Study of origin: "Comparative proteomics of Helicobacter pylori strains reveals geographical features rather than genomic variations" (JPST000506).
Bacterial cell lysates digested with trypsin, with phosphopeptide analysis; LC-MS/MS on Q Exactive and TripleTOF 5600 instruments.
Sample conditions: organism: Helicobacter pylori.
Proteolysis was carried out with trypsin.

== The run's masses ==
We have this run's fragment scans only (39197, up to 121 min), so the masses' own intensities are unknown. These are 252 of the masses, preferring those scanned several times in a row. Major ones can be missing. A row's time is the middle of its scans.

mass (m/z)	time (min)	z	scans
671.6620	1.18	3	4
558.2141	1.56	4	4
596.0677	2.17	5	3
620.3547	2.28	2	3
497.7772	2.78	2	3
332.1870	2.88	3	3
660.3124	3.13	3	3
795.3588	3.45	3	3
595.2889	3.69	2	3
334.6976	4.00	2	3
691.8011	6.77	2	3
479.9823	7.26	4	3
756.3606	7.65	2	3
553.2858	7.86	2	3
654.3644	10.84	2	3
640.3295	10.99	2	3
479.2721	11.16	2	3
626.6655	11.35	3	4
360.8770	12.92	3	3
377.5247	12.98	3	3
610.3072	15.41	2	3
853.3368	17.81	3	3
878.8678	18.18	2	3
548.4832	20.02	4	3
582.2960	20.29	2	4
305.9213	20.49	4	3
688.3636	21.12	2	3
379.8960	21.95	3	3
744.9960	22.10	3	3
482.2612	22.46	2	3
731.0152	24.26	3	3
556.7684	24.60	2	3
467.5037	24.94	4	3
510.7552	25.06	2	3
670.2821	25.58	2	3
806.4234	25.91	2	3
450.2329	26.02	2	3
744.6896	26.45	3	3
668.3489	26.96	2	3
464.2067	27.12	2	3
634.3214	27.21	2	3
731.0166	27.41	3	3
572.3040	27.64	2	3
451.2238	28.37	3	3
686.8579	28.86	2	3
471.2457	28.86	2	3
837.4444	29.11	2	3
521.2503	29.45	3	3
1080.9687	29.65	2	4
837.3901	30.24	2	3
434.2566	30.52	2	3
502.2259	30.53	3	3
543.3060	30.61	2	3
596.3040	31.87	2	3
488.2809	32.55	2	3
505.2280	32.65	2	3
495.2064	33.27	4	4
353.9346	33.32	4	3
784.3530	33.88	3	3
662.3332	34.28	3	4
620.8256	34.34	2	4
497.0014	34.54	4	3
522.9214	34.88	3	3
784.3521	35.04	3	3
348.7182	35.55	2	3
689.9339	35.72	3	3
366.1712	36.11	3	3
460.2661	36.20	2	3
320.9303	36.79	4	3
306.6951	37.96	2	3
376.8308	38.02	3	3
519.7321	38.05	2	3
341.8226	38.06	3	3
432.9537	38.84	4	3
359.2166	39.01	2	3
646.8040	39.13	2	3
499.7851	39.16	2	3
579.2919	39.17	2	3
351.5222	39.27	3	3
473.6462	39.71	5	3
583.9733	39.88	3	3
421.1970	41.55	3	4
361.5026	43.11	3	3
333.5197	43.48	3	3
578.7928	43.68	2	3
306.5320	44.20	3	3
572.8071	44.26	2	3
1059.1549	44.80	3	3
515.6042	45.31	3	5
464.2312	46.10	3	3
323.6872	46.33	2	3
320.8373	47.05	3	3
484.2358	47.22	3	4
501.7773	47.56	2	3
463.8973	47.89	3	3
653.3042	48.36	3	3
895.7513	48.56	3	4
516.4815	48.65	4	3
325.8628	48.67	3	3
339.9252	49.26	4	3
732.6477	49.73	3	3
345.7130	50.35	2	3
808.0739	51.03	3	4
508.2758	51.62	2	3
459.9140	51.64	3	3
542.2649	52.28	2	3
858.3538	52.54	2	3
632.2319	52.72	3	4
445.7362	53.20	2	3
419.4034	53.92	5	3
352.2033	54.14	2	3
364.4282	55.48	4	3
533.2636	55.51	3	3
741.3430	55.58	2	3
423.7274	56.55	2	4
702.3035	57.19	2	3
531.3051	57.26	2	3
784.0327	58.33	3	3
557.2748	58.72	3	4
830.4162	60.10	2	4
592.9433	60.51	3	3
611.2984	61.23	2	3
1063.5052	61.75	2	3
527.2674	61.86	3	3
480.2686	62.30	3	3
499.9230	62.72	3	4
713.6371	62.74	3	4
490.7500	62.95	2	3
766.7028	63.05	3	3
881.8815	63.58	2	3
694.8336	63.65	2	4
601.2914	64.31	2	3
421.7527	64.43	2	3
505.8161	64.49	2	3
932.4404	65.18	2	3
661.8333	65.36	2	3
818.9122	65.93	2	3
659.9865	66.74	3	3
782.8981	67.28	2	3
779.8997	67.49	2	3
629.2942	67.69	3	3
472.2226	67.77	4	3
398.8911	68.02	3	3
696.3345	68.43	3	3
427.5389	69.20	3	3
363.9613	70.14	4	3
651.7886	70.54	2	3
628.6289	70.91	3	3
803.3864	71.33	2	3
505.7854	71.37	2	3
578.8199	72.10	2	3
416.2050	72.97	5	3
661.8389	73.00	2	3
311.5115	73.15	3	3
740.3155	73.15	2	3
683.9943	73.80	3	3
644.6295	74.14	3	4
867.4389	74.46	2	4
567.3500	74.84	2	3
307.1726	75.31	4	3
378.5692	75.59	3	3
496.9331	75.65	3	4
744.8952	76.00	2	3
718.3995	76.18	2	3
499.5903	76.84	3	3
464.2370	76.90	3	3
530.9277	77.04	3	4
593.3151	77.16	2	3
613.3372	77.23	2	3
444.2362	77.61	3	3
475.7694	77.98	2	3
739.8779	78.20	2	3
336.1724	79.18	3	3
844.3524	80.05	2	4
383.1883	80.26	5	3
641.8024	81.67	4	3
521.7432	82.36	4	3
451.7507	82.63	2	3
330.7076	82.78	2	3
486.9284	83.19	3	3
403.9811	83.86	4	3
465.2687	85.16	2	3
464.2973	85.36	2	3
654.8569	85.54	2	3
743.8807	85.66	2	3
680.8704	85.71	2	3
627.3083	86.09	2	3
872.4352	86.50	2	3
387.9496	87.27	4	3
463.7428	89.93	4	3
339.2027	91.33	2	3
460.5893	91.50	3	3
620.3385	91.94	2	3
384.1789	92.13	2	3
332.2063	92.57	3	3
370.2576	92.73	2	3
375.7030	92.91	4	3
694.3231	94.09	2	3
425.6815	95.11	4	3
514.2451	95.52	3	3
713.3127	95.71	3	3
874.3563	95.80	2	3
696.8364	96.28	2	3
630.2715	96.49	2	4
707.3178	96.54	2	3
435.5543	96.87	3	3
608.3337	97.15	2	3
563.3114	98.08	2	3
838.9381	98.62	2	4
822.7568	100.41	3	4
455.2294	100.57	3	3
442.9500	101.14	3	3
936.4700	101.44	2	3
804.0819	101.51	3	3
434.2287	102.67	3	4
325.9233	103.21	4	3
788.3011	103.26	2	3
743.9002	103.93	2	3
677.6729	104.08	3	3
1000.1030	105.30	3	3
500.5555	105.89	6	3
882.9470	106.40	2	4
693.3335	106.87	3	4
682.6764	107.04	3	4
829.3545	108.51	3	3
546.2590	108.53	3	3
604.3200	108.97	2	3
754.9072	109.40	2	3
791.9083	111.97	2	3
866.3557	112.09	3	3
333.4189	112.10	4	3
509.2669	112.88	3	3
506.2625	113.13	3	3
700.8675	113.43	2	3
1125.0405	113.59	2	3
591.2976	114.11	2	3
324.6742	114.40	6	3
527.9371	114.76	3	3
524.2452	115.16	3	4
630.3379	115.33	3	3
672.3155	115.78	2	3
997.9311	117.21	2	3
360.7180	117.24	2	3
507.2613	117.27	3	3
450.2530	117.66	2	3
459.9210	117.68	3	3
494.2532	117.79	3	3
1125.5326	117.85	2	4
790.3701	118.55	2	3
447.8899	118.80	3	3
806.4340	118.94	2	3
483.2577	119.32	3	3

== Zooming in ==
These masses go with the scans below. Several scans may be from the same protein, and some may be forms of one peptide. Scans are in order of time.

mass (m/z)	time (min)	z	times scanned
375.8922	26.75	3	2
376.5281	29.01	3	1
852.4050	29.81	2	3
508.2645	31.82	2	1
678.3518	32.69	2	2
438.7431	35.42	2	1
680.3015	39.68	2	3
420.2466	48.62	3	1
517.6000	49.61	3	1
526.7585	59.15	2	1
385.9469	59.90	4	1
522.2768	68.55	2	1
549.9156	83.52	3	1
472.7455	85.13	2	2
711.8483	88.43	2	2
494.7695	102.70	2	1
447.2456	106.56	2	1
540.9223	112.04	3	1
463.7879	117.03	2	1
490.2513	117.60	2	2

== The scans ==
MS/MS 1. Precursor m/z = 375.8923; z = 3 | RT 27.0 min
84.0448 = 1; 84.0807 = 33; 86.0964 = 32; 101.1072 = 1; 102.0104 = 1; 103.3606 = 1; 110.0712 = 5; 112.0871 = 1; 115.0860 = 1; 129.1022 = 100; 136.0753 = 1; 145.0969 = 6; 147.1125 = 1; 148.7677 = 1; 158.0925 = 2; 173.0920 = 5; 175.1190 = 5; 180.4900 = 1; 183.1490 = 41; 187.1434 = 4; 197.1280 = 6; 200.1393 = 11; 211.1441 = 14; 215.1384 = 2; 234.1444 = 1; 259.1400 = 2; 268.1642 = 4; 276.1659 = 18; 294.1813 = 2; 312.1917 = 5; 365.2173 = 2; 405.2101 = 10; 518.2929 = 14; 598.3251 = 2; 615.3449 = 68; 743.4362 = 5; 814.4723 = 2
Sequence: PLTAKPLETR 0.99
Protein: Large ribosomal subunit protein uL16 (rplP, P56041)
Peaks accounted for: {"imm(E-H2O)": 84.0448, "imm(K-NH3)": 84.0807, "imm(L/I)": 86.0964, "imm(K)": 101.1072, "imm(R-NH3)": 112.0871, "internal TA-CO": 145.0969, "y1-NH3": 158.0925, "internal TA": 173.0920, "y1": 175.1190, "a2": 183.1490, "internal LT-CO": 187.1434, "internal LT-H2O": 197.1280, "internal AK": 200.1393, "b2": 211.1441, "internal LT": 215.1384, "y2-NH3": 259.1400, "y2": 276.1659, "b3-H2O": 294.1813, "b3": 312.1917, "b4-H2O": 365.2173, "y3": 405.2101, "y4": 518.2929, "y5-NH3": 598.3251, "y5": 615.3449, "y6": 743.4362, "y7": 814.4723}

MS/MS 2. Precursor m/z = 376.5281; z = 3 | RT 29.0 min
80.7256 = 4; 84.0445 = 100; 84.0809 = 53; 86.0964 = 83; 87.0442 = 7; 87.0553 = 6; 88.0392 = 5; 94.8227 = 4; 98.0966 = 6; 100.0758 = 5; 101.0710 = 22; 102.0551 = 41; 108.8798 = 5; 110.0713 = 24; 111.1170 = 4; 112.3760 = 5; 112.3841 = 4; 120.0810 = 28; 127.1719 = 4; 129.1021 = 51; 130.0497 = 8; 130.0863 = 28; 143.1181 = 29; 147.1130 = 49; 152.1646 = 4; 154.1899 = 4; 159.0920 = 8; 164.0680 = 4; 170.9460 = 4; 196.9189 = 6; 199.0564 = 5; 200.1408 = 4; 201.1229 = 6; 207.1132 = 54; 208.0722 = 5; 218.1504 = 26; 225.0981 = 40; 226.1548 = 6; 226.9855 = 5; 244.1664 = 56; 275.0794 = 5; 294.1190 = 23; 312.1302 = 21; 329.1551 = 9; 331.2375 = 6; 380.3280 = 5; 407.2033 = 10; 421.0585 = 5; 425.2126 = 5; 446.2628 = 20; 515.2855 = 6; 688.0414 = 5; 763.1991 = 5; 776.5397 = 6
Sequence: SHSIEQDLAK 0.99
Protein: Glycosyltransferase family 9 protein (F7218_07760, A0A7K1P1Z3)
Peaks accounted for: {"imm(E-H2O)": 84.0445, "imm(K-NH3)": 84.0809, "imm(L/I)": 86.0964, "imm(D)": 88.0392, "imm(Q)": 101.0710, "imm(E)": 102.0551, "imm(H)": 110.0713, "y1-H2O": 129.1021, "y1-NH3": 130.0863, "y1": 147.1130, "y2-H2O": 200.1408, "y2-NH3": 201.1229, "y2": 218.1504, "b2": 225.0981, "b3-H2O": 294.1190, "b3": 312.1302, "y3": 331.2375, "b4-H2O": 407.2033, "b4": 425.2126, "y4": 446.2628}

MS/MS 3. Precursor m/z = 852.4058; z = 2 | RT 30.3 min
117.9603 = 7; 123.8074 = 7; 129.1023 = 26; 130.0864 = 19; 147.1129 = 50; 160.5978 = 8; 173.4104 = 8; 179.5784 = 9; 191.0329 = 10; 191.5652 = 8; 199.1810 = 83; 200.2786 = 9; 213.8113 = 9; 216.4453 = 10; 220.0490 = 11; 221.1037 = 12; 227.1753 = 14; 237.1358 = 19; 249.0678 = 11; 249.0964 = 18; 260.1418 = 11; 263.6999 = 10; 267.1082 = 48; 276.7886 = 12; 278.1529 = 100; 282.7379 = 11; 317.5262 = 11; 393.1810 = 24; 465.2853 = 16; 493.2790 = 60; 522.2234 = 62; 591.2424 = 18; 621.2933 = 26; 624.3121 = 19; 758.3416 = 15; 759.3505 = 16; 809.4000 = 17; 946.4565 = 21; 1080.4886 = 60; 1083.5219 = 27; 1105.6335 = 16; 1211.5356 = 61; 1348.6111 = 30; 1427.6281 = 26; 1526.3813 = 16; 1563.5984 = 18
Sequence: IIEHMNAHHVEDMK 0.99
Protein: Heme oxygenase HugZ (hugZ, O25087)
Peaks accounted for: {"y1-H2O": 129.1023, "y1-NH3": 130.0864, "y1": 147.1129, "a2": 199.1810, "b2": 227.1753, "internal HV": 237.1358, "internal EH-H2O": 249.0964, "y2-H2O": 260.1418, "internal EH": 267.1082, "y2": 278.1529, "y3": 393.1810, "a4": 465.2853, "b4": 493.2790, "y4": 522.2234, "y5": 621.2933, "b5": 624.3121, "y6": 758.3416, "b7": 809.4000, "b8": 946.4565, "y9": 1080.4886, "b9": 1083.5219, "y10": 1211.5356}

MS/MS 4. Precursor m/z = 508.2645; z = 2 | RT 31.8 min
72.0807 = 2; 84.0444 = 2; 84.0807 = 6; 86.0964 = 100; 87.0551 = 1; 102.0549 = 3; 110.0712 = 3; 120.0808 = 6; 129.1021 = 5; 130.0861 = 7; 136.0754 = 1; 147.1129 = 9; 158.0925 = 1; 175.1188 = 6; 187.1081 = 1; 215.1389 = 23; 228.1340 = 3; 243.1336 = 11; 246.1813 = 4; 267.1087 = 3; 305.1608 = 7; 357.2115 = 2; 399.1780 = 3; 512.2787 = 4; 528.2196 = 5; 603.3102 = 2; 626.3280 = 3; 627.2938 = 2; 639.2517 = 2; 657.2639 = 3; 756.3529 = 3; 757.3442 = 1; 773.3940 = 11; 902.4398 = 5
Sequence: IEFNHEVK 0.99
Protein: Heme oxygenase HugZ (hugZ, O25087)
Peaks accounted for: {"imm(V)": 72.0807, "imm(E-H2O)": 84.0444, "imm(K-NH3)": 84.0807, "imm(L/I)": 86.0964, "imm(N)": 87.0551, "imm(E)": 102.0549, "imm(H)": 110.0712, "imm(F)": 120.0808, "y1-H2O": 129.1021, "y1-NH3": 130.0861, "y1": 147.1129, "a2": 215.1389, "b2": 243.1336, "y2": 246.1813, "internal HE": 267.1087, "y3-H2O": 357.2115, "internal FNH": 399.1780, "y4": 512.2787, "internal EFNH": 528.2196, "y5": 626.3280, "y6": 773.3940, "y7": 902.4398}

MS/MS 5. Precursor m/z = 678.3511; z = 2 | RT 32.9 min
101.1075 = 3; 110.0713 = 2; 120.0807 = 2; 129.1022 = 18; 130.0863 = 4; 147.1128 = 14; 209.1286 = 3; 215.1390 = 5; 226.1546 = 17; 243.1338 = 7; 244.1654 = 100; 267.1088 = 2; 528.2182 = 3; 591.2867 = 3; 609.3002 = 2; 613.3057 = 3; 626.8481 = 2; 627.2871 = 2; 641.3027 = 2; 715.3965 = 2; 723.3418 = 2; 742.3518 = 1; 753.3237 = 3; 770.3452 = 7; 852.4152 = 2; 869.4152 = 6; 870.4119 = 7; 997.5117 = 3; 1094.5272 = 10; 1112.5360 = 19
Sequence: IEFNHEVKDPK 0.99
Protein: Heme oxygenase HugZ (hugZ, O25087)
Peaks accounted for: {"imm(K)": 101.1075, "imm(H)": 110.0713, "imm(F)": 120.0807, "y1-H2O": 129.1022, "y1-NH3": 130.0863, "y1": 147.1128, "a2": 215.1390, "y2-H2O": 226.1546, "b2": 243.1338, "y2": 244.1654, "internal HE": 267.1088, "internal EFNH": 528.2182, "a5": 613.3057, "b5": 641.3027, "y6": 715.3965, "a6": 742.3518, "b6-NH3": 753.3237, "b6": 770.3452, "b7": 869.4152, "b8": 997.5117, "b9-H2O": 1094.5272, "b9": 1112.5360}

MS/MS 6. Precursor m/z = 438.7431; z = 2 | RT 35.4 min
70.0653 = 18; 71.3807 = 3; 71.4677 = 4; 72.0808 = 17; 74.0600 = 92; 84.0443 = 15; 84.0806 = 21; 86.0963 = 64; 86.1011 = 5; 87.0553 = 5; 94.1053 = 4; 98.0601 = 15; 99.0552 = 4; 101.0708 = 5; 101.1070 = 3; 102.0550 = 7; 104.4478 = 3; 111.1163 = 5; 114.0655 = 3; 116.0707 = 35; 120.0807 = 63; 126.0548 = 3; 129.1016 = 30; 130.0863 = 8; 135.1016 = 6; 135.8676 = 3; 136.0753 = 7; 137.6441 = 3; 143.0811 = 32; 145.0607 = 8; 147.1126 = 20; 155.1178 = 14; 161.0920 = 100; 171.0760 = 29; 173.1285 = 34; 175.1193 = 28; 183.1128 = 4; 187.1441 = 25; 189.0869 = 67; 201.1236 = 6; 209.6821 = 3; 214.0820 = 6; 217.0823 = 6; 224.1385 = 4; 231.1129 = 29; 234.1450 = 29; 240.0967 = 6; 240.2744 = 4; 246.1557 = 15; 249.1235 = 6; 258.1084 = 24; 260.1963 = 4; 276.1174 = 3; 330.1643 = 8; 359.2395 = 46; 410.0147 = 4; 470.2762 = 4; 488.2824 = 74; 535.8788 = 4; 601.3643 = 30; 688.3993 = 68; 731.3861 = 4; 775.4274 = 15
Sequence: TSSLEIAR 0.99
Protein: NADH-quinone oxidoreductase subunit M (DB721_06670, A0A7Z6SQV9)
Peaks accounted for: {"a1": 74.0600, "imm(E-H2O)": 84.0443, "imm(L/I)": 86.0963, "imm(E)": 102.0550, "a2": 161.0920, "b2-H2O": 171.0760, "internal SL-CO": 173.1285, "y1": 175.1193, "internal SL-H2O": 183.1128, "b2": 189.0869, "internal SL": 201.1236, "y2": 246.1557, "b3-H2O": 258.1084, "b3": 276.1174, "internal SLE": 330.1643, "y3": 359.2395, "y4-H2O": 470.2762, "y4": 488.2824, "y5": 601.3643, "y6": 688.3993, "y7": 775.4274}

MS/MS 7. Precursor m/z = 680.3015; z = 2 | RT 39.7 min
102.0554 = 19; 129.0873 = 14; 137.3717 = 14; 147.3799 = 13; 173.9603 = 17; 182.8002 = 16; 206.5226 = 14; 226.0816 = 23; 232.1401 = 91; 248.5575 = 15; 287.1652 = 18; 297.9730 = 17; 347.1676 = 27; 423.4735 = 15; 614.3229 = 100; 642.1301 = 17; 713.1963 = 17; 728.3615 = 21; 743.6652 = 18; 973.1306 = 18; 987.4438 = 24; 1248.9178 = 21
Sequence: ENEC[Carbamidomethyl]VNPGIN[Deamidated]GR 0.90
Protein: Outer membrane protein (HK440_04060, A0AAE7AR21)
Peaks accounted for: {"a1": 102.0554, "b2-H2O": 226.0816, "y2": 232.1401, "y3": 347.1676, "y6": 614.3229, "y7": 728.3615}

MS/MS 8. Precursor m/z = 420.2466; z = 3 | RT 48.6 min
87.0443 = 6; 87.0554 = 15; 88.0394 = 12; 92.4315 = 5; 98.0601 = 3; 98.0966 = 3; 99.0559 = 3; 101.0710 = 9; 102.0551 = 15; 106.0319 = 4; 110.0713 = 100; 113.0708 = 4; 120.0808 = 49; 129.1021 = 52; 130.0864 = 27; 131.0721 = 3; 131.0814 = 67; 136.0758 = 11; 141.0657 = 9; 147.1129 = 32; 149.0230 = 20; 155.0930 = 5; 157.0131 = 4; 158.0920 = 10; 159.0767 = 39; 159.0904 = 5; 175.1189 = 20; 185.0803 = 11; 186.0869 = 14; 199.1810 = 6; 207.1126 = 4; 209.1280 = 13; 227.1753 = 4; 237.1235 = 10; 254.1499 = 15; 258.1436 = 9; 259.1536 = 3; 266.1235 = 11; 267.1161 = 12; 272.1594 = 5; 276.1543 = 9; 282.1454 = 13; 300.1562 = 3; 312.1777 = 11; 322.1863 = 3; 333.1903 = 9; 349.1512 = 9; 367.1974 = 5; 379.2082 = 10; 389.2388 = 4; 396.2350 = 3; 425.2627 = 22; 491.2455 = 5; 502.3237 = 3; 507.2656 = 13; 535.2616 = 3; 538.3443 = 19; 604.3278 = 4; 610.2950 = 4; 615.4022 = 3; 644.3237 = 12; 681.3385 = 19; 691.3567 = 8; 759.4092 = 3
Sequence: HQIQHLILEK 0.99
Protein: Glycosyltransferase family 9 protein (F7218_07760, A0A7K1P1Z3)
Peaks accounted for: {"imm(Q)": 101.0710, "imm(E)": 102.0551, "imm(H)": 110.0713, "y1-H2O": 129.1021, "y1-NH3": 130.0864, "y1": 147.1129, "y2-H2O": 258.1436, "b2": 266.1235, "y2": 276.1543, "b3": 379.2082, "y3": 389.2388, "y4": 502.3237, "b4": 507.2656, "y5": 615.4022, "b5": 644.3237}

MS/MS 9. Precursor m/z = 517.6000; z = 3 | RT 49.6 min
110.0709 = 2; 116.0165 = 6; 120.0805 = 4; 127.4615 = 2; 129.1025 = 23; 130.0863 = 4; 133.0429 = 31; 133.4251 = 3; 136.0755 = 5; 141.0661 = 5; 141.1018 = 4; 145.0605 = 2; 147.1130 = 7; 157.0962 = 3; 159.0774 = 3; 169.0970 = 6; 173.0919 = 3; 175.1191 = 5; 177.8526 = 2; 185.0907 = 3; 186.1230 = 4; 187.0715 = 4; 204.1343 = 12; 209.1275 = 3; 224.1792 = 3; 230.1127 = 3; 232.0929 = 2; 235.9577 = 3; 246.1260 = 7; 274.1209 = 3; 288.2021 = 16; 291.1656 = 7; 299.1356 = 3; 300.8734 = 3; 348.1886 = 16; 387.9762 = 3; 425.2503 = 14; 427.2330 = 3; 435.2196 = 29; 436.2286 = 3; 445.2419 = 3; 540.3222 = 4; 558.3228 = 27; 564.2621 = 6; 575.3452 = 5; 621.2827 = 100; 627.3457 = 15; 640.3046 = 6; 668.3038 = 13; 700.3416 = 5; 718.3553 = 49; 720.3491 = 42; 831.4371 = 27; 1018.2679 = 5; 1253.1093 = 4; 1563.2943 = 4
Sequence: KSQTLC[Carbamidomethyl]IVGESGSGK 0.99
Protein: ABC transporter ATP-binding protein (HG562_01770, A0AAE7TS30)
Peaks accounted for: {"y1-H2O": 129.1025, "y1-NH3": 130.0863, "imm(C(cam))": 133.0429, "internal SG": 145.0605, "y1": 147.1130, "internal VG": 157.0962, "internal GE-CO": 159.0774, "y2-H2O": 186.1230, "internal GE": 187.0715, "y2": 204.1343, "internal QT": 230.1127, "internal SGS": 232.0929, "y6-NH3++": 274.1209, "y3": 291.1656, "y4": 348.1886, "b4-H2O": 427.2330, "y5": 435.2196, "b4": 445.2419, "b5": 558.3228, "y6": 564.2621, "y7": 621.2827, "b6-H2O": 700.3416, "b6": 718.3553, "y8": 720.3491, "b7": 831.4371}

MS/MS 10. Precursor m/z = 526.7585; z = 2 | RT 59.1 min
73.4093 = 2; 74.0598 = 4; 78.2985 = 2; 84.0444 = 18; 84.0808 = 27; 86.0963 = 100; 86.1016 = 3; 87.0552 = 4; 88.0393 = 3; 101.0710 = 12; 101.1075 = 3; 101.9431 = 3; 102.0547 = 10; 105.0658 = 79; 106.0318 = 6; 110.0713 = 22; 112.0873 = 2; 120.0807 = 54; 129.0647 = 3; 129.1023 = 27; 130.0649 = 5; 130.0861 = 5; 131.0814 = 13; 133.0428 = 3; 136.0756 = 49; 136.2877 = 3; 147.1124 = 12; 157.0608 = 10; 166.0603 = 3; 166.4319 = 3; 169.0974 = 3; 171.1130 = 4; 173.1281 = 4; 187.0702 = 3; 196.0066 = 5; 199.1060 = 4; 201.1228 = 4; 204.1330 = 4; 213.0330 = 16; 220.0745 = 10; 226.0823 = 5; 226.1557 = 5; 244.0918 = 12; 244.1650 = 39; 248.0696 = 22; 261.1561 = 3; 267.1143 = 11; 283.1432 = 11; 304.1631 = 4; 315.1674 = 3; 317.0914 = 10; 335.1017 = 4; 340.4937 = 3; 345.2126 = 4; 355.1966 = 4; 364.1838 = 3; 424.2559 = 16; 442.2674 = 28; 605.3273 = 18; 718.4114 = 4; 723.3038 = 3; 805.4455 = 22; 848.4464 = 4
Sequence: SC[Carbamidomethyl]SLYPTPK 0.99
Protein: Periplasmic protein (HGK51_03995, A0ABD7CCL4)
Peaks accounted for: {"imm(T)": 74.0598, "imm(K-NH3)": 84.0808, "imm(L/I)": 86.0963, "imm(K)": 101.1075, "y1-H2O": 129.1023, "y1-NH3": 130.0861, "imm(C(cam))": 133.0428, "imm(Y)": 136.0756, "y1": 147.1124, "internal PT-CO": 171.1130, "internal SL-CO": 173.1281, "internal PT": 199.1060, "internal SL": 201.1228, "a2": 220.0745, "y2-H2O": 226.1557, "y2": 244.1650, "b2": 248.0696, "b3-H2O": 317.0914, "b3": 335.1017, "y3": 345.2126, "internal SLY": 364.1838, "y4-H2O": 424.2559, "y4": 442.2674, "y5": 605.3273, "y6": 718.4114, "y7": 805.4455}

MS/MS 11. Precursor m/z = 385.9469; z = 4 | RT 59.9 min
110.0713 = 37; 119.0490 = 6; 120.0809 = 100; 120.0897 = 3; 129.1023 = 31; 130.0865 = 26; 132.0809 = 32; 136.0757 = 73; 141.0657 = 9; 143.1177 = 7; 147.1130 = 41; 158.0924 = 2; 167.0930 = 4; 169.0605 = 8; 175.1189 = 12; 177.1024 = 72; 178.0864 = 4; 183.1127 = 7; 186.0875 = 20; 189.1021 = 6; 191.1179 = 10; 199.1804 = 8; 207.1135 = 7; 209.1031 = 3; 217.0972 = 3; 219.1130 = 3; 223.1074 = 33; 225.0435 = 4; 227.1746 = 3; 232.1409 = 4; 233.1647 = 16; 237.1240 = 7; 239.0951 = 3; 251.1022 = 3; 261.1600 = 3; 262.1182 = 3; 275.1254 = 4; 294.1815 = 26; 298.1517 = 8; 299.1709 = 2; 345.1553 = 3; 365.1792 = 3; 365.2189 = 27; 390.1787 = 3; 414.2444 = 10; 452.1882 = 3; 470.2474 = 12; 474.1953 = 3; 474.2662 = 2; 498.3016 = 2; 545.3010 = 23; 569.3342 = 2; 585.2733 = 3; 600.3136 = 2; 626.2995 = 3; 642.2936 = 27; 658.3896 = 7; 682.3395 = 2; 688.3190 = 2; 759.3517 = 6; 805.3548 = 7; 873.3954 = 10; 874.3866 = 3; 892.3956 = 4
Sequence: [Carbamidomethyl]-FGQVHHAENVAFK 0.75
Protein: Heme oxygenase HugZ (hugZ, O25087), if the peptide is right
Peaks accounted for: {"imm(H)": 110.0713, "imm(F)": 120.0809, "y1-H2O": 129.1023, "y1-NH3": 130.0865, "y1": 147.1130, "internal GQ-CO": 158.0924, "a1": 177.1024, "y3++": 183.1127, "internal GQ": 186.0875, "internal AF-CO": 191.1179, "internal HA": 209.1031, "internal AF": 219.1130, "b2": 262.1182, "internal HH": 275.1254, "y2": 294.1815, "y3": 365.2189, "b3": 390.1787, "internal HAEN": 452.1882, "b5": 626.2995}

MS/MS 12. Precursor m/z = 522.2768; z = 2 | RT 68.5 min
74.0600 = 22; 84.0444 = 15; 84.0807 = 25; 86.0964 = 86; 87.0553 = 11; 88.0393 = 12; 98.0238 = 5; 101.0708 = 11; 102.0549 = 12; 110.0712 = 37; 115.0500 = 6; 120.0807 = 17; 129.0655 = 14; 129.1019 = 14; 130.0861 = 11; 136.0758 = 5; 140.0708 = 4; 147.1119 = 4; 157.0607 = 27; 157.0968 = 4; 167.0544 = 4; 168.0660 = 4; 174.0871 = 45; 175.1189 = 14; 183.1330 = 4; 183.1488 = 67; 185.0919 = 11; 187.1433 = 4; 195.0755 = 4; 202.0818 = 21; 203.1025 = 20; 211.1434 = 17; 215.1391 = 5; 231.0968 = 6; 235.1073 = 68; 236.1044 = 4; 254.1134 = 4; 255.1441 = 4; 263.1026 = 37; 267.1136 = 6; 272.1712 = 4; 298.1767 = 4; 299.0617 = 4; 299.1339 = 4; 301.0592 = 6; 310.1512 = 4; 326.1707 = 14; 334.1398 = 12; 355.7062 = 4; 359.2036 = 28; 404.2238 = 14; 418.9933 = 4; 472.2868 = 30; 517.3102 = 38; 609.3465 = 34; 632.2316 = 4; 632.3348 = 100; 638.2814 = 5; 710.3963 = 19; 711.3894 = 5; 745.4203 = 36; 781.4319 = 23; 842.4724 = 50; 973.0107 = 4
Sequence: NSPIDIQTR 0.99
Protein: a variant or close relative of Outer membrane protein (HK440_04060, A0AAE7AR21)
Peaks accounted for: {"imm(T)": 74.0600, "imm(Q-NH3)": 84.0444, "imm(L/I)": 86.0964, "a1": 87.0553, "imm(D)": 88.0393, "imm(Q)": 101.0708, "a2": 174.0871, "y1": 175.1189, "b2": 202.0818, "internal SPI": 298.1767, "b3": 299.1339, "internal PID": 326.1707, "y3": 404.2238, "y4": 517.3102, "y5": 632.3348, "y6": 745.4203, "y7": 842.4724}
Likely interfering peptide: DFATHLSPR [z=2] - b2 263.1026, y2 272.1712, b3 334.1398, y3 359.2036, y4 472.2868, y5 609.3465, y6 710.3963, y7 781.4319

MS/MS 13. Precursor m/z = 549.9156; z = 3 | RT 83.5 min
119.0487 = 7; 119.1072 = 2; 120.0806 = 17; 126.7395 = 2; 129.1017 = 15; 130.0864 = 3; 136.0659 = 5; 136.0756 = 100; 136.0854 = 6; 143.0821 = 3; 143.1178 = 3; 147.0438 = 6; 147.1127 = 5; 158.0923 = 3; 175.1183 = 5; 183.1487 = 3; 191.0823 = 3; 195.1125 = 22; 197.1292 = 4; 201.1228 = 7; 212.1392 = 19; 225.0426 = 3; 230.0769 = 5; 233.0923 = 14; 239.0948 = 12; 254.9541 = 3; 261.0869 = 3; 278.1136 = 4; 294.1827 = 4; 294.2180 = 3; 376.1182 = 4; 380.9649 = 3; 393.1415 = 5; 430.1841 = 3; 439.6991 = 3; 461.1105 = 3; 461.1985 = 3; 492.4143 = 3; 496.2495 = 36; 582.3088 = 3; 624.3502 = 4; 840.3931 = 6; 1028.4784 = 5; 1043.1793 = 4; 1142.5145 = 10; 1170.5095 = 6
Sequence: YNDLNSTEEC[Carbamidomethyl]FKK 0.99
Protein: Glutamate-1-semialdehyde 2,1-aminomutase (hemL, Q9ZMD0)
Peaks accounted for: {"imm(F)": 120.0806, "y1-H2O": 129.1017, "y1-NH3": 130.0864, "imm(Y)": 136.0756, "y1": 147.1127, "internal ND": 230.0769, "b2-NH3": 261.0869, "b2": 278.1136, "b3-NH3": 376.1182, "b3": 393.1415, "y4": 582.3088, "y6": 840.3931, "y8": 1028.4784, "y9": 1142.5145}

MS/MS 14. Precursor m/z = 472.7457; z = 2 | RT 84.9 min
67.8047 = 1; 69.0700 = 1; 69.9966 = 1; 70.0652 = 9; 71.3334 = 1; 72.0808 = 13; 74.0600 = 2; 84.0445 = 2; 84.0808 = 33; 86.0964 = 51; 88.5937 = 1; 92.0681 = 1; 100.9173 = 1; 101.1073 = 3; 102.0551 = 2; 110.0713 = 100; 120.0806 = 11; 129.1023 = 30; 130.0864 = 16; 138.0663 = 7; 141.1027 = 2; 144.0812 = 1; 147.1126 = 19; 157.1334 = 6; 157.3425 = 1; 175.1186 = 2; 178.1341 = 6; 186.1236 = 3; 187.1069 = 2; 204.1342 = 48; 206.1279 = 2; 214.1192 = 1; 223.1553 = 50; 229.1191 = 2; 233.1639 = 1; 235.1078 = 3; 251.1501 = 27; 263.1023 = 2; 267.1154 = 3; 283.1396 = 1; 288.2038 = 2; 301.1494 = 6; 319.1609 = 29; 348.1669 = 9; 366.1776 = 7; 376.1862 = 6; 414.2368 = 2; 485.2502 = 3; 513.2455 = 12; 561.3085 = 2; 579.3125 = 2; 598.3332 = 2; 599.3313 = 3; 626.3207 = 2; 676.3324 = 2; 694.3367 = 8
Sequence: HIDFIN[Deamidated]GK 0.99
Protein: Chemotaxis protein CheV1 (cheV1, O24864)
Peaks accounted for: {"imm(K-NH3)": 84.0808, "imm(L/I)": 86.0964, "imm(K)": 101.1073, "imm(H)": 110.0713, "imm(F)": 120.0806, "y1-H2O": 129.1023, "y1-NH3": 130.0864, "y1": 147.1126, "y2-H2O": 186.1236, "y2-NH3": 187.1069, "y2": 204.1342, "a2": 223.1553, "internal ID": 229.1191, "internal DF-CO": 235.1078, "b2": 251.1501, "internal DF": 263.1023, "y3-H2O": 301.1494, "y3": 319.1609, "b3-H2O": 348.1669, "b3": 366.1776, "internal IDF": 376.1862, "y4-H2O": 414.2368, "a4": 485.2502, "b4": 513.2455, "y5": 579.3125, "y6-H2O": 676.3324, "y6": 694.3367}

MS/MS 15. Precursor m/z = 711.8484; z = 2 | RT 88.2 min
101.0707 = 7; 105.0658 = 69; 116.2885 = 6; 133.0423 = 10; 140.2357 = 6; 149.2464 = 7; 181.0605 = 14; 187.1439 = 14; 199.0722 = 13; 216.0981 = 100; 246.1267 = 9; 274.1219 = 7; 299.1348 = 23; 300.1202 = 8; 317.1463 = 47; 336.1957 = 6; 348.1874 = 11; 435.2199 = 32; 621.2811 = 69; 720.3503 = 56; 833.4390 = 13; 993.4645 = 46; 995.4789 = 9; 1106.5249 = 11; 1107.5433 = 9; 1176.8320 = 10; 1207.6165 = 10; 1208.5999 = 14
Relative to scan 9, the neutral mass is about 128.10 Da lighter. The peaks in common include scan 9's y4, y5, y7 and y8. Shifted by that mass: that scan's b4 to 317.1463 (b3 here).
Sequence: SQTLC[Carbamidomethyl]IVGESGSGK 0.99
Protein: ABC transporter ATP-binding protein (HG562_01770, A0AAE7TS30)
Peaks accounted for: {"imm(Q)": 101.0707, "imm(C(cam))": 133.0423, "b2-NH3": 199.0722, "b2": 216.0981, "internal LC[Carbamidomethyl]-CO": 246.1267, "internal LC[Carbamidomethyl]": 274.1219, "b3-H2O": 299.1348, "b3-NH3": 300.1202, "b3": 317.1463, "y4": 348.1874, "y5": 435.2199, "y7": 621.2811, "y8": 720.3503, "y9": 833.4390, "y10": 993.4645, "y12": 1207.6165}

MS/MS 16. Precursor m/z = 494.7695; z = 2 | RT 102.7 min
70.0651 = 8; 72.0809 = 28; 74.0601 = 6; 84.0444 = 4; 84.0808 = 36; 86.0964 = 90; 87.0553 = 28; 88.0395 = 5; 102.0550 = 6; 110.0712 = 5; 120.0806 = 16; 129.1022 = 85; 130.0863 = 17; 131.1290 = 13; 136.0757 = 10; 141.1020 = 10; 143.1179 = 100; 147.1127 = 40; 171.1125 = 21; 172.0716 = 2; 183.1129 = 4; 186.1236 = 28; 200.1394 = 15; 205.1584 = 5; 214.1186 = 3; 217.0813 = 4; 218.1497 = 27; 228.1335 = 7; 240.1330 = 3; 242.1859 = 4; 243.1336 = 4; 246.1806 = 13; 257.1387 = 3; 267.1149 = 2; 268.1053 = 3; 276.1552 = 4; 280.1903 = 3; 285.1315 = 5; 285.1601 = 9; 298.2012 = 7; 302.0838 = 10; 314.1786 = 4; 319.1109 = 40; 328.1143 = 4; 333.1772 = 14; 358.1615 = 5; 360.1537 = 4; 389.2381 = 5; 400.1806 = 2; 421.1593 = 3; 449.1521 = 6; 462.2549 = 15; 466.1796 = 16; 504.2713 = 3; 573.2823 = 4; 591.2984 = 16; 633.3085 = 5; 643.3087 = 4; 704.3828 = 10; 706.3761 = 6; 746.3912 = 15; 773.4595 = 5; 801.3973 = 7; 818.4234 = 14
Sequence: GLNLESEVK 0.99
Protein: KpsF/GutQ family sugar-phosphate isomerase (F7218_07120, A0A7K1P1P6)
Peaks accounted for: {"imm(V)": 72.0809, "imm(E-H2O)": 84.0444, "imm(K-NH3)": 84.0808, "imm(L/I)": 86.0964, "imm(N)": 87.0553, "imm(E)": 102.0550, "y1-H2O": 129.1022, "y1-NH3": 130.0863, "a2": 143.1179, "y1": 147.1127, "b2": 171.1125, "internal LN-CO": 200.1394, "internal ES": 217.0813, "internal LN": 228.1335, "internal LE": 243.1336, "y2": 246.1806, "y4": 462.2549, "y5-H2O": 573.2823, "y5": 591.2984, "y6": 704.3828, "y7-NH3": 801.3973, "y7": 818.4234}

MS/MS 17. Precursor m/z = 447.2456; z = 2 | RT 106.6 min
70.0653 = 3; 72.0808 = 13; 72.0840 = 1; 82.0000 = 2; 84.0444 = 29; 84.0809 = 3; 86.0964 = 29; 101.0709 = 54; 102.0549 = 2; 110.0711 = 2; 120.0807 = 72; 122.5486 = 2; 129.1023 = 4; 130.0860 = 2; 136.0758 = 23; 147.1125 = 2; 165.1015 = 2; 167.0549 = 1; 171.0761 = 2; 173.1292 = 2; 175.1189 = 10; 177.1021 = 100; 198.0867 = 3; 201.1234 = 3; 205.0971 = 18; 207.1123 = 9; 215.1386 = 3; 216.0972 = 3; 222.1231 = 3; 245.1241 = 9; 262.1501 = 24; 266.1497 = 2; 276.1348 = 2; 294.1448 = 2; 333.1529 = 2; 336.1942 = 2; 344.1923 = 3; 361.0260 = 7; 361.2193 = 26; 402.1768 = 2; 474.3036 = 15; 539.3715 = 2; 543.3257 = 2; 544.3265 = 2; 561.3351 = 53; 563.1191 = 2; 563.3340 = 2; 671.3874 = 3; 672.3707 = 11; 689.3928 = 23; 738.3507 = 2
Sequence: GFQSLVSR 0.99
Protein: Outer membrane protein (F7218_00640, A0A7K1NYW6)
Peaks accounted for: {"imm(V)": 72.0808, "imm(Q-NH3)": 84.0444, "imm(L/I)": 86.0964, "imm(Q)": 101.0709, "imm(F)": 120.0807, "internal SL-CO": 173.1292, "y1": 175.1189, "a2": 177.1021, "internal QS-H2O": 198.0867, "internal SL": 201.1234, "b2": 205.0971, "internal QS": 216.0972, "y2-NH3": 245.1241, "y2": 262.1501, "internal FQ": 276.1348, "b3": 333.1529, "y6-H2O++": 336.1942, "y3-NH3": 344.1923, "y3": 361.2193, "b4-H2O": 402.1768, "y4": 474.3036, "y5-H2O": 543.3257, "y5": 561.3351, "y6-H2O": 671.3874, "y6-NH3": 672.3707, "y6": 689.3928}

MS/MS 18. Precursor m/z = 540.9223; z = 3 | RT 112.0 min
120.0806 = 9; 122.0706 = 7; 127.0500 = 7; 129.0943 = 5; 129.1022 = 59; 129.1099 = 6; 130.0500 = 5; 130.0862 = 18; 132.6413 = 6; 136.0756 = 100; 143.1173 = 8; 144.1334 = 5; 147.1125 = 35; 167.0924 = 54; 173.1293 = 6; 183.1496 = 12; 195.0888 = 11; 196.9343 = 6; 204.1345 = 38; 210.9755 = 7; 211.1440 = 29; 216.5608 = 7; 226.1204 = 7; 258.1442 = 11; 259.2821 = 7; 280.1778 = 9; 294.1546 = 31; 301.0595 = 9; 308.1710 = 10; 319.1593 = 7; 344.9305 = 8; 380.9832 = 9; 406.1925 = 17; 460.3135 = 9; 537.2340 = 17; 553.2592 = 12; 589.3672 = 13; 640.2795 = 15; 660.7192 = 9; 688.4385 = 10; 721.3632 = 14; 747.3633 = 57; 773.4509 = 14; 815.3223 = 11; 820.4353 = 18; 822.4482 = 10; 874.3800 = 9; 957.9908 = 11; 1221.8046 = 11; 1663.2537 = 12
Sequence: GHVVC[Carbamidomethyl]SYAPLMSDGK 0.99
Protein: Heme oxygenase HugZ (hugZ, O25087)
Peaks accounted for: {"y1-H2O": 129.1022, "y1-NH3": 130.0862, "imm(Y)": 136.0756, "y1": 147.1125, "a2": 167.0924, "internal PL-CO": 183.1496, "b2": 195.0888, "y2": 204.1345, "internal PL": 211.1440, "b3": 294.1546, "y3": 319.1593, "y4": 406.1925, "y5": 537.2340, "b5": 553.2592, "b6": 640.2795, "y7": 747.3633, "b8": 874.3800}

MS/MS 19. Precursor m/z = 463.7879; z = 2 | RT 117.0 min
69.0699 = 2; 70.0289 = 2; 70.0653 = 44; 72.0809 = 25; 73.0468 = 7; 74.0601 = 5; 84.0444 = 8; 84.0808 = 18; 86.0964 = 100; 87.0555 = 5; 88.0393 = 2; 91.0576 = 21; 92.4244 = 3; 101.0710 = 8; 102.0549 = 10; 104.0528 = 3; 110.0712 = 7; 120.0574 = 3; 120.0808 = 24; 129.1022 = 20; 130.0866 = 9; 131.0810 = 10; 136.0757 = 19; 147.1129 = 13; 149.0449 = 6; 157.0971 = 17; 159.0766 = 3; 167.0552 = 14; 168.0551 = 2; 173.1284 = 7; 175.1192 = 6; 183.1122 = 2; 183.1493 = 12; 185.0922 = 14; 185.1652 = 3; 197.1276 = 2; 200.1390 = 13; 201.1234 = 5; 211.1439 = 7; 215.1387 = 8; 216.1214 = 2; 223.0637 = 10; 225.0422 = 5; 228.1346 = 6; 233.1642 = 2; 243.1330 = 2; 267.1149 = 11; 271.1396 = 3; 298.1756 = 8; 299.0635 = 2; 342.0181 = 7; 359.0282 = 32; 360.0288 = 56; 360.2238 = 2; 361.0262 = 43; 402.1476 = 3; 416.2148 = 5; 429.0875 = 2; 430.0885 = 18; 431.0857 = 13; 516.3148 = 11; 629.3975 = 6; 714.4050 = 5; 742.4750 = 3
Sequence: SPLLGVNVK 0.80; or SPILGVNVK 0.15
These differ only by I and L, which have the same mass.
Protein: Outer membrane protein (HK440_04060, A0AAE7AR21)
Peaks accounted for (first sequence): {"imm(P)": 70.0653, "imm(V)": 72.0809, "imm(K-NH3)": 84.0808, "imm(L/I)": 86.0964, "imm(N)": 87.0555, "y1-H2O": 129.1022, "y1-NH3": 130.0866, "y1": 147.1129, "a2": 157.0971, "b2": 185.0922, "internal GVN": 271.1396, "b3": 298.1756, "y3": 360.2238, "y5": 516.3148, "y6": 629.3975, "y7": 742.4750}

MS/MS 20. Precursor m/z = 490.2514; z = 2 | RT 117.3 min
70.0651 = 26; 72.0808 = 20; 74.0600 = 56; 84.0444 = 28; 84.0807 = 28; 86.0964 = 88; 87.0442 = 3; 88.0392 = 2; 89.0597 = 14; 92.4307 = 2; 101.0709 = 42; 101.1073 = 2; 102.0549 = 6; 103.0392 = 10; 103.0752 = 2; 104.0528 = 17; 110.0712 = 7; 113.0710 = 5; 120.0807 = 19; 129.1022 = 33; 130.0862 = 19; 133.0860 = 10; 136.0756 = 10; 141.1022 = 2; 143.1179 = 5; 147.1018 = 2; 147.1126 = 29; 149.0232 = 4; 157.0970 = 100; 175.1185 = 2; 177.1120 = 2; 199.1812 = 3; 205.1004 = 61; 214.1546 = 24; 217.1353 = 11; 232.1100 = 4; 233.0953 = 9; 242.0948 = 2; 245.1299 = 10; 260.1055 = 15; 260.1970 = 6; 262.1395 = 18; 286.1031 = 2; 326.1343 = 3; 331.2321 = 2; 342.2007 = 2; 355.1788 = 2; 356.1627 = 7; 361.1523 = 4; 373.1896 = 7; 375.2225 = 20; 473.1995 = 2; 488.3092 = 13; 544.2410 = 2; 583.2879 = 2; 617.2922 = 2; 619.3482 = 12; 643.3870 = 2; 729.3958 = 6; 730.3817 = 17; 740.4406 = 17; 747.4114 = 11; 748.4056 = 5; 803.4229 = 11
Sequence: TMQMILDK 0.99
Protein: Chemotaxis protein CheV1 (cheV1, O24864)
Peaks accounted for: {"a1": 74.0600, "imm(Q-NH3)": 84.0444, "imm(K-NH3)": 84.0807, "imm(L/I)": 86.0964, "imm(D)": 88.0392, "imm(Q)": 101.0709, "imm(K)": 101.1073, "imm(M)": 104.0528, "y1-H2O": 129.1022, "y1-NH3": 130.0862, "y1": 147.1126, "a2": 205.1004, "internal MI-CO": 217.1353, "internal MQ-CO": 232.1100, "b2": 233.0953, "internal MI": 245.1299, "internal MQ": 260.1055, "y2": 262.1395, "internal ILD": 342.2007, "b3": 361.1523, "internal QMI": 373.1896, "y3": 375.2225, "y4": 488.3092, "y5": 619.3482, "y6-H2O": 729.3958, "y6-NH3": 730.3817, "y6": 747.4114}

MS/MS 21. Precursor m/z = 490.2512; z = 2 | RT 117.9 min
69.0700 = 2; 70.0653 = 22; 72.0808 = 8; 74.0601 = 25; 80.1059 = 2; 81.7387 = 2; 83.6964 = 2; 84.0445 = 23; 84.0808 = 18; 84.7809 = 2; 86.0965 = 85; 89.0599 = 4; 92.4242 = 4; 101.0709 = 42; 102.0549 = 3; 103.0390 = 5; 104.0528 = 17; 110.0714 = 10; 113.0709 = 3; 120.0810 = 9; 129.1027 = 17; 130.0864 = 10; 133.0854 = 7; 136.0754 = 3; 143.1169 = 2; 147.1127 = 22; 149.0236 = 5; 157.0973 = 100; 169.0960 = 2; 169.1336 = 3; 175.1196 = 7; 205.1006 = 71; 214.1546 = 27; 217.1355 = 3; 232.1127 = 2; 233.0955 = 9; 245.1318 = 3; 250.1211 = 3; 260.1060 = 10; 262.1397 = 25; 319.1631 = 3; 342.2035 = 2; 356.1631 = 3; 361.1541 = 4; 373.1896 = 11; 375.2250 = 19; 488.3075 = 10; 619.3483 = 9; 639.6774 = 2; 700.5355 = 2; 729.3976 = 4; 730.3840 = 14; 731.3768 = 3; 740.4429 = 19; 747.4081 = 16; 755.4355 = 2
The same precursor as scan 20. The peaks in common include that scan's b2, b3, y1, y2, y3, y4, y5 and y6.
Sequence: TMQMILDK 0.99
Protein: Chemotaxis protein CheV1 (cheV1, O24864)
Peaks accounted for: {"a1": 74.0601, "imm(Q-NH3)": 84.0445, "imm(K-NH3)": 84.0808, "imm(L/I)": 86.0965, "imm(Q)": 101.0709, "imm(M)": 104.0528, "y1-H2O": 129.1027, "y1-NH3": 130.0864, "y1": 147.1127, "a2": 205.1006, "internal MI-CO": 217.1355, "internal MQ-CO": 232.1127, "b2": 233.0955, "internal MI": 245.1318, "internal MQ": 260.1060, "y2": 262.1397, "internal ILD": 342.2035, "b3": 361.1541, "internal QMI": 373.1896, "y3": 375.2250, "y4": 488.3075, "y5": 619.3483, "y6-H2O": 729.3976, "y6-NH3": 730.3840, "y6": 747.4081}

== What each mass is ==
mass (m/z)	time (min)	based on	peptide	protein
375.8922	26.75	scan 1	PLTAKPLETR	rplP
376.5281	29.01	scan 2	SHSIEQDLAK	Glycosyltransferase family 9 protein (A0A7K1P1Z3)
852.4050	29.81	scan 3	IIEHMNAHHVEDMK	hugZ
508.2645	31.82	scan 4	IEFNHEVK	hugZ
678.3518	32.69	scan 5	IEFNHEVKDPK	hugZ
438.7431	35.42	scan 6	TSSLEIAR	NADH-quinone oxidoreductase subunit M (A0A7Z6SQV9)
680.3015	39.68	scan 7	ENEC[Carbamidomethyl]VNPGIN[Deamidated]GR	Outer membrane protein (A0AAE7AR21)
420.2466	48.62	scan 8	HQIQHLILEK	Glycosyltransferase family 9 protein (A0A7K1P1Z3)
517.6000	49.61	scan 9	KSQTLC[Carbamidomethyl]IVGESGSGK	ABC transporter ATP-binding protein (A0AAE7TS30)
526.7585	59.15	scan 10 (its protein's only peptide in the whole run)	SC[Carbamidomethyl]SLYPTPK	Periplasmic protein (A0ABD7CCL4) (rests on one peptide)
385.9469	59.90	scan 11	[Carbamidomethyl]-FGQVHHAENVAFK (uncertain)	hugZ, if the peptide is right
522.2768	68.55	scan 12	NSPIDIQTR	a variant or close relative of Outer membrane protein (A0AAE7AR21)
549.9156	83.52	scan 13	YNDLNSTEEC[Carbamidomethyl]FKK	hemL
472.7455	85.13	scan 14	HIDFIN[Deamidated]GK	cheV1
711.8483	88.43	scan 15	SQTLC[Carbamidomethyl]IVGESGSGK	ABC transporter ATP-binding protein (A0AAE7TS30)
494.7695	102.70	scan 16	GLNLESEVK	KpsF/GutQ family sugar-phosphate isomerase (A0A7K1P1P6)
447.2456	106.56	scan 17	GFQSLVSR	Outer membrane protein (A0A7K1NYW6)
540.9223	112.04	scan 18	GHVVC[Carbamidomethyl]SYAPLMSDGK	hugZ
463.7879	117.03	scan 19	SPLLGVNVK (I or L uncertain)	Outer membrane protein (A0AAE7AR21)
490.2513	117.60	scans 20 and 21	TMQMILDK	cheV1

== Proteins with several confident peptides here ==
- Scans 2 and 8: 2 peptides of Glycosyltransferase family 9 protein (F7218_07760, A0A7K1P1Z3). These scans cover residues 88-97 and 265-274 of its 282 residues.
- Scans 3, 4, 5 and 18: 4 peptides of Heme oxygenase HugZ (hugZ, O25087). These scans cover residues 5-18, 55-65 and 110-124 of its 251 residues. Scan 11 may belong here too.
- Scans 7, 12 and 19: 3 peptides of Outer membrane protein (HK440_04060, A0AAE7AR21) or of its close relatives.
- Scans 9 and 15: 2 peptides of ABC transporter ATP-binding protein (HG562_01770, A0AAE7TS30). These scans cover residues 31-45 of its 287 residues.
- Scans 14, 20 and 21: 2 peptides of Chemotaxis protein CheV1 (cheV1, O24864). These scans cover residues 211-218 and 223-230 of its 321 residues.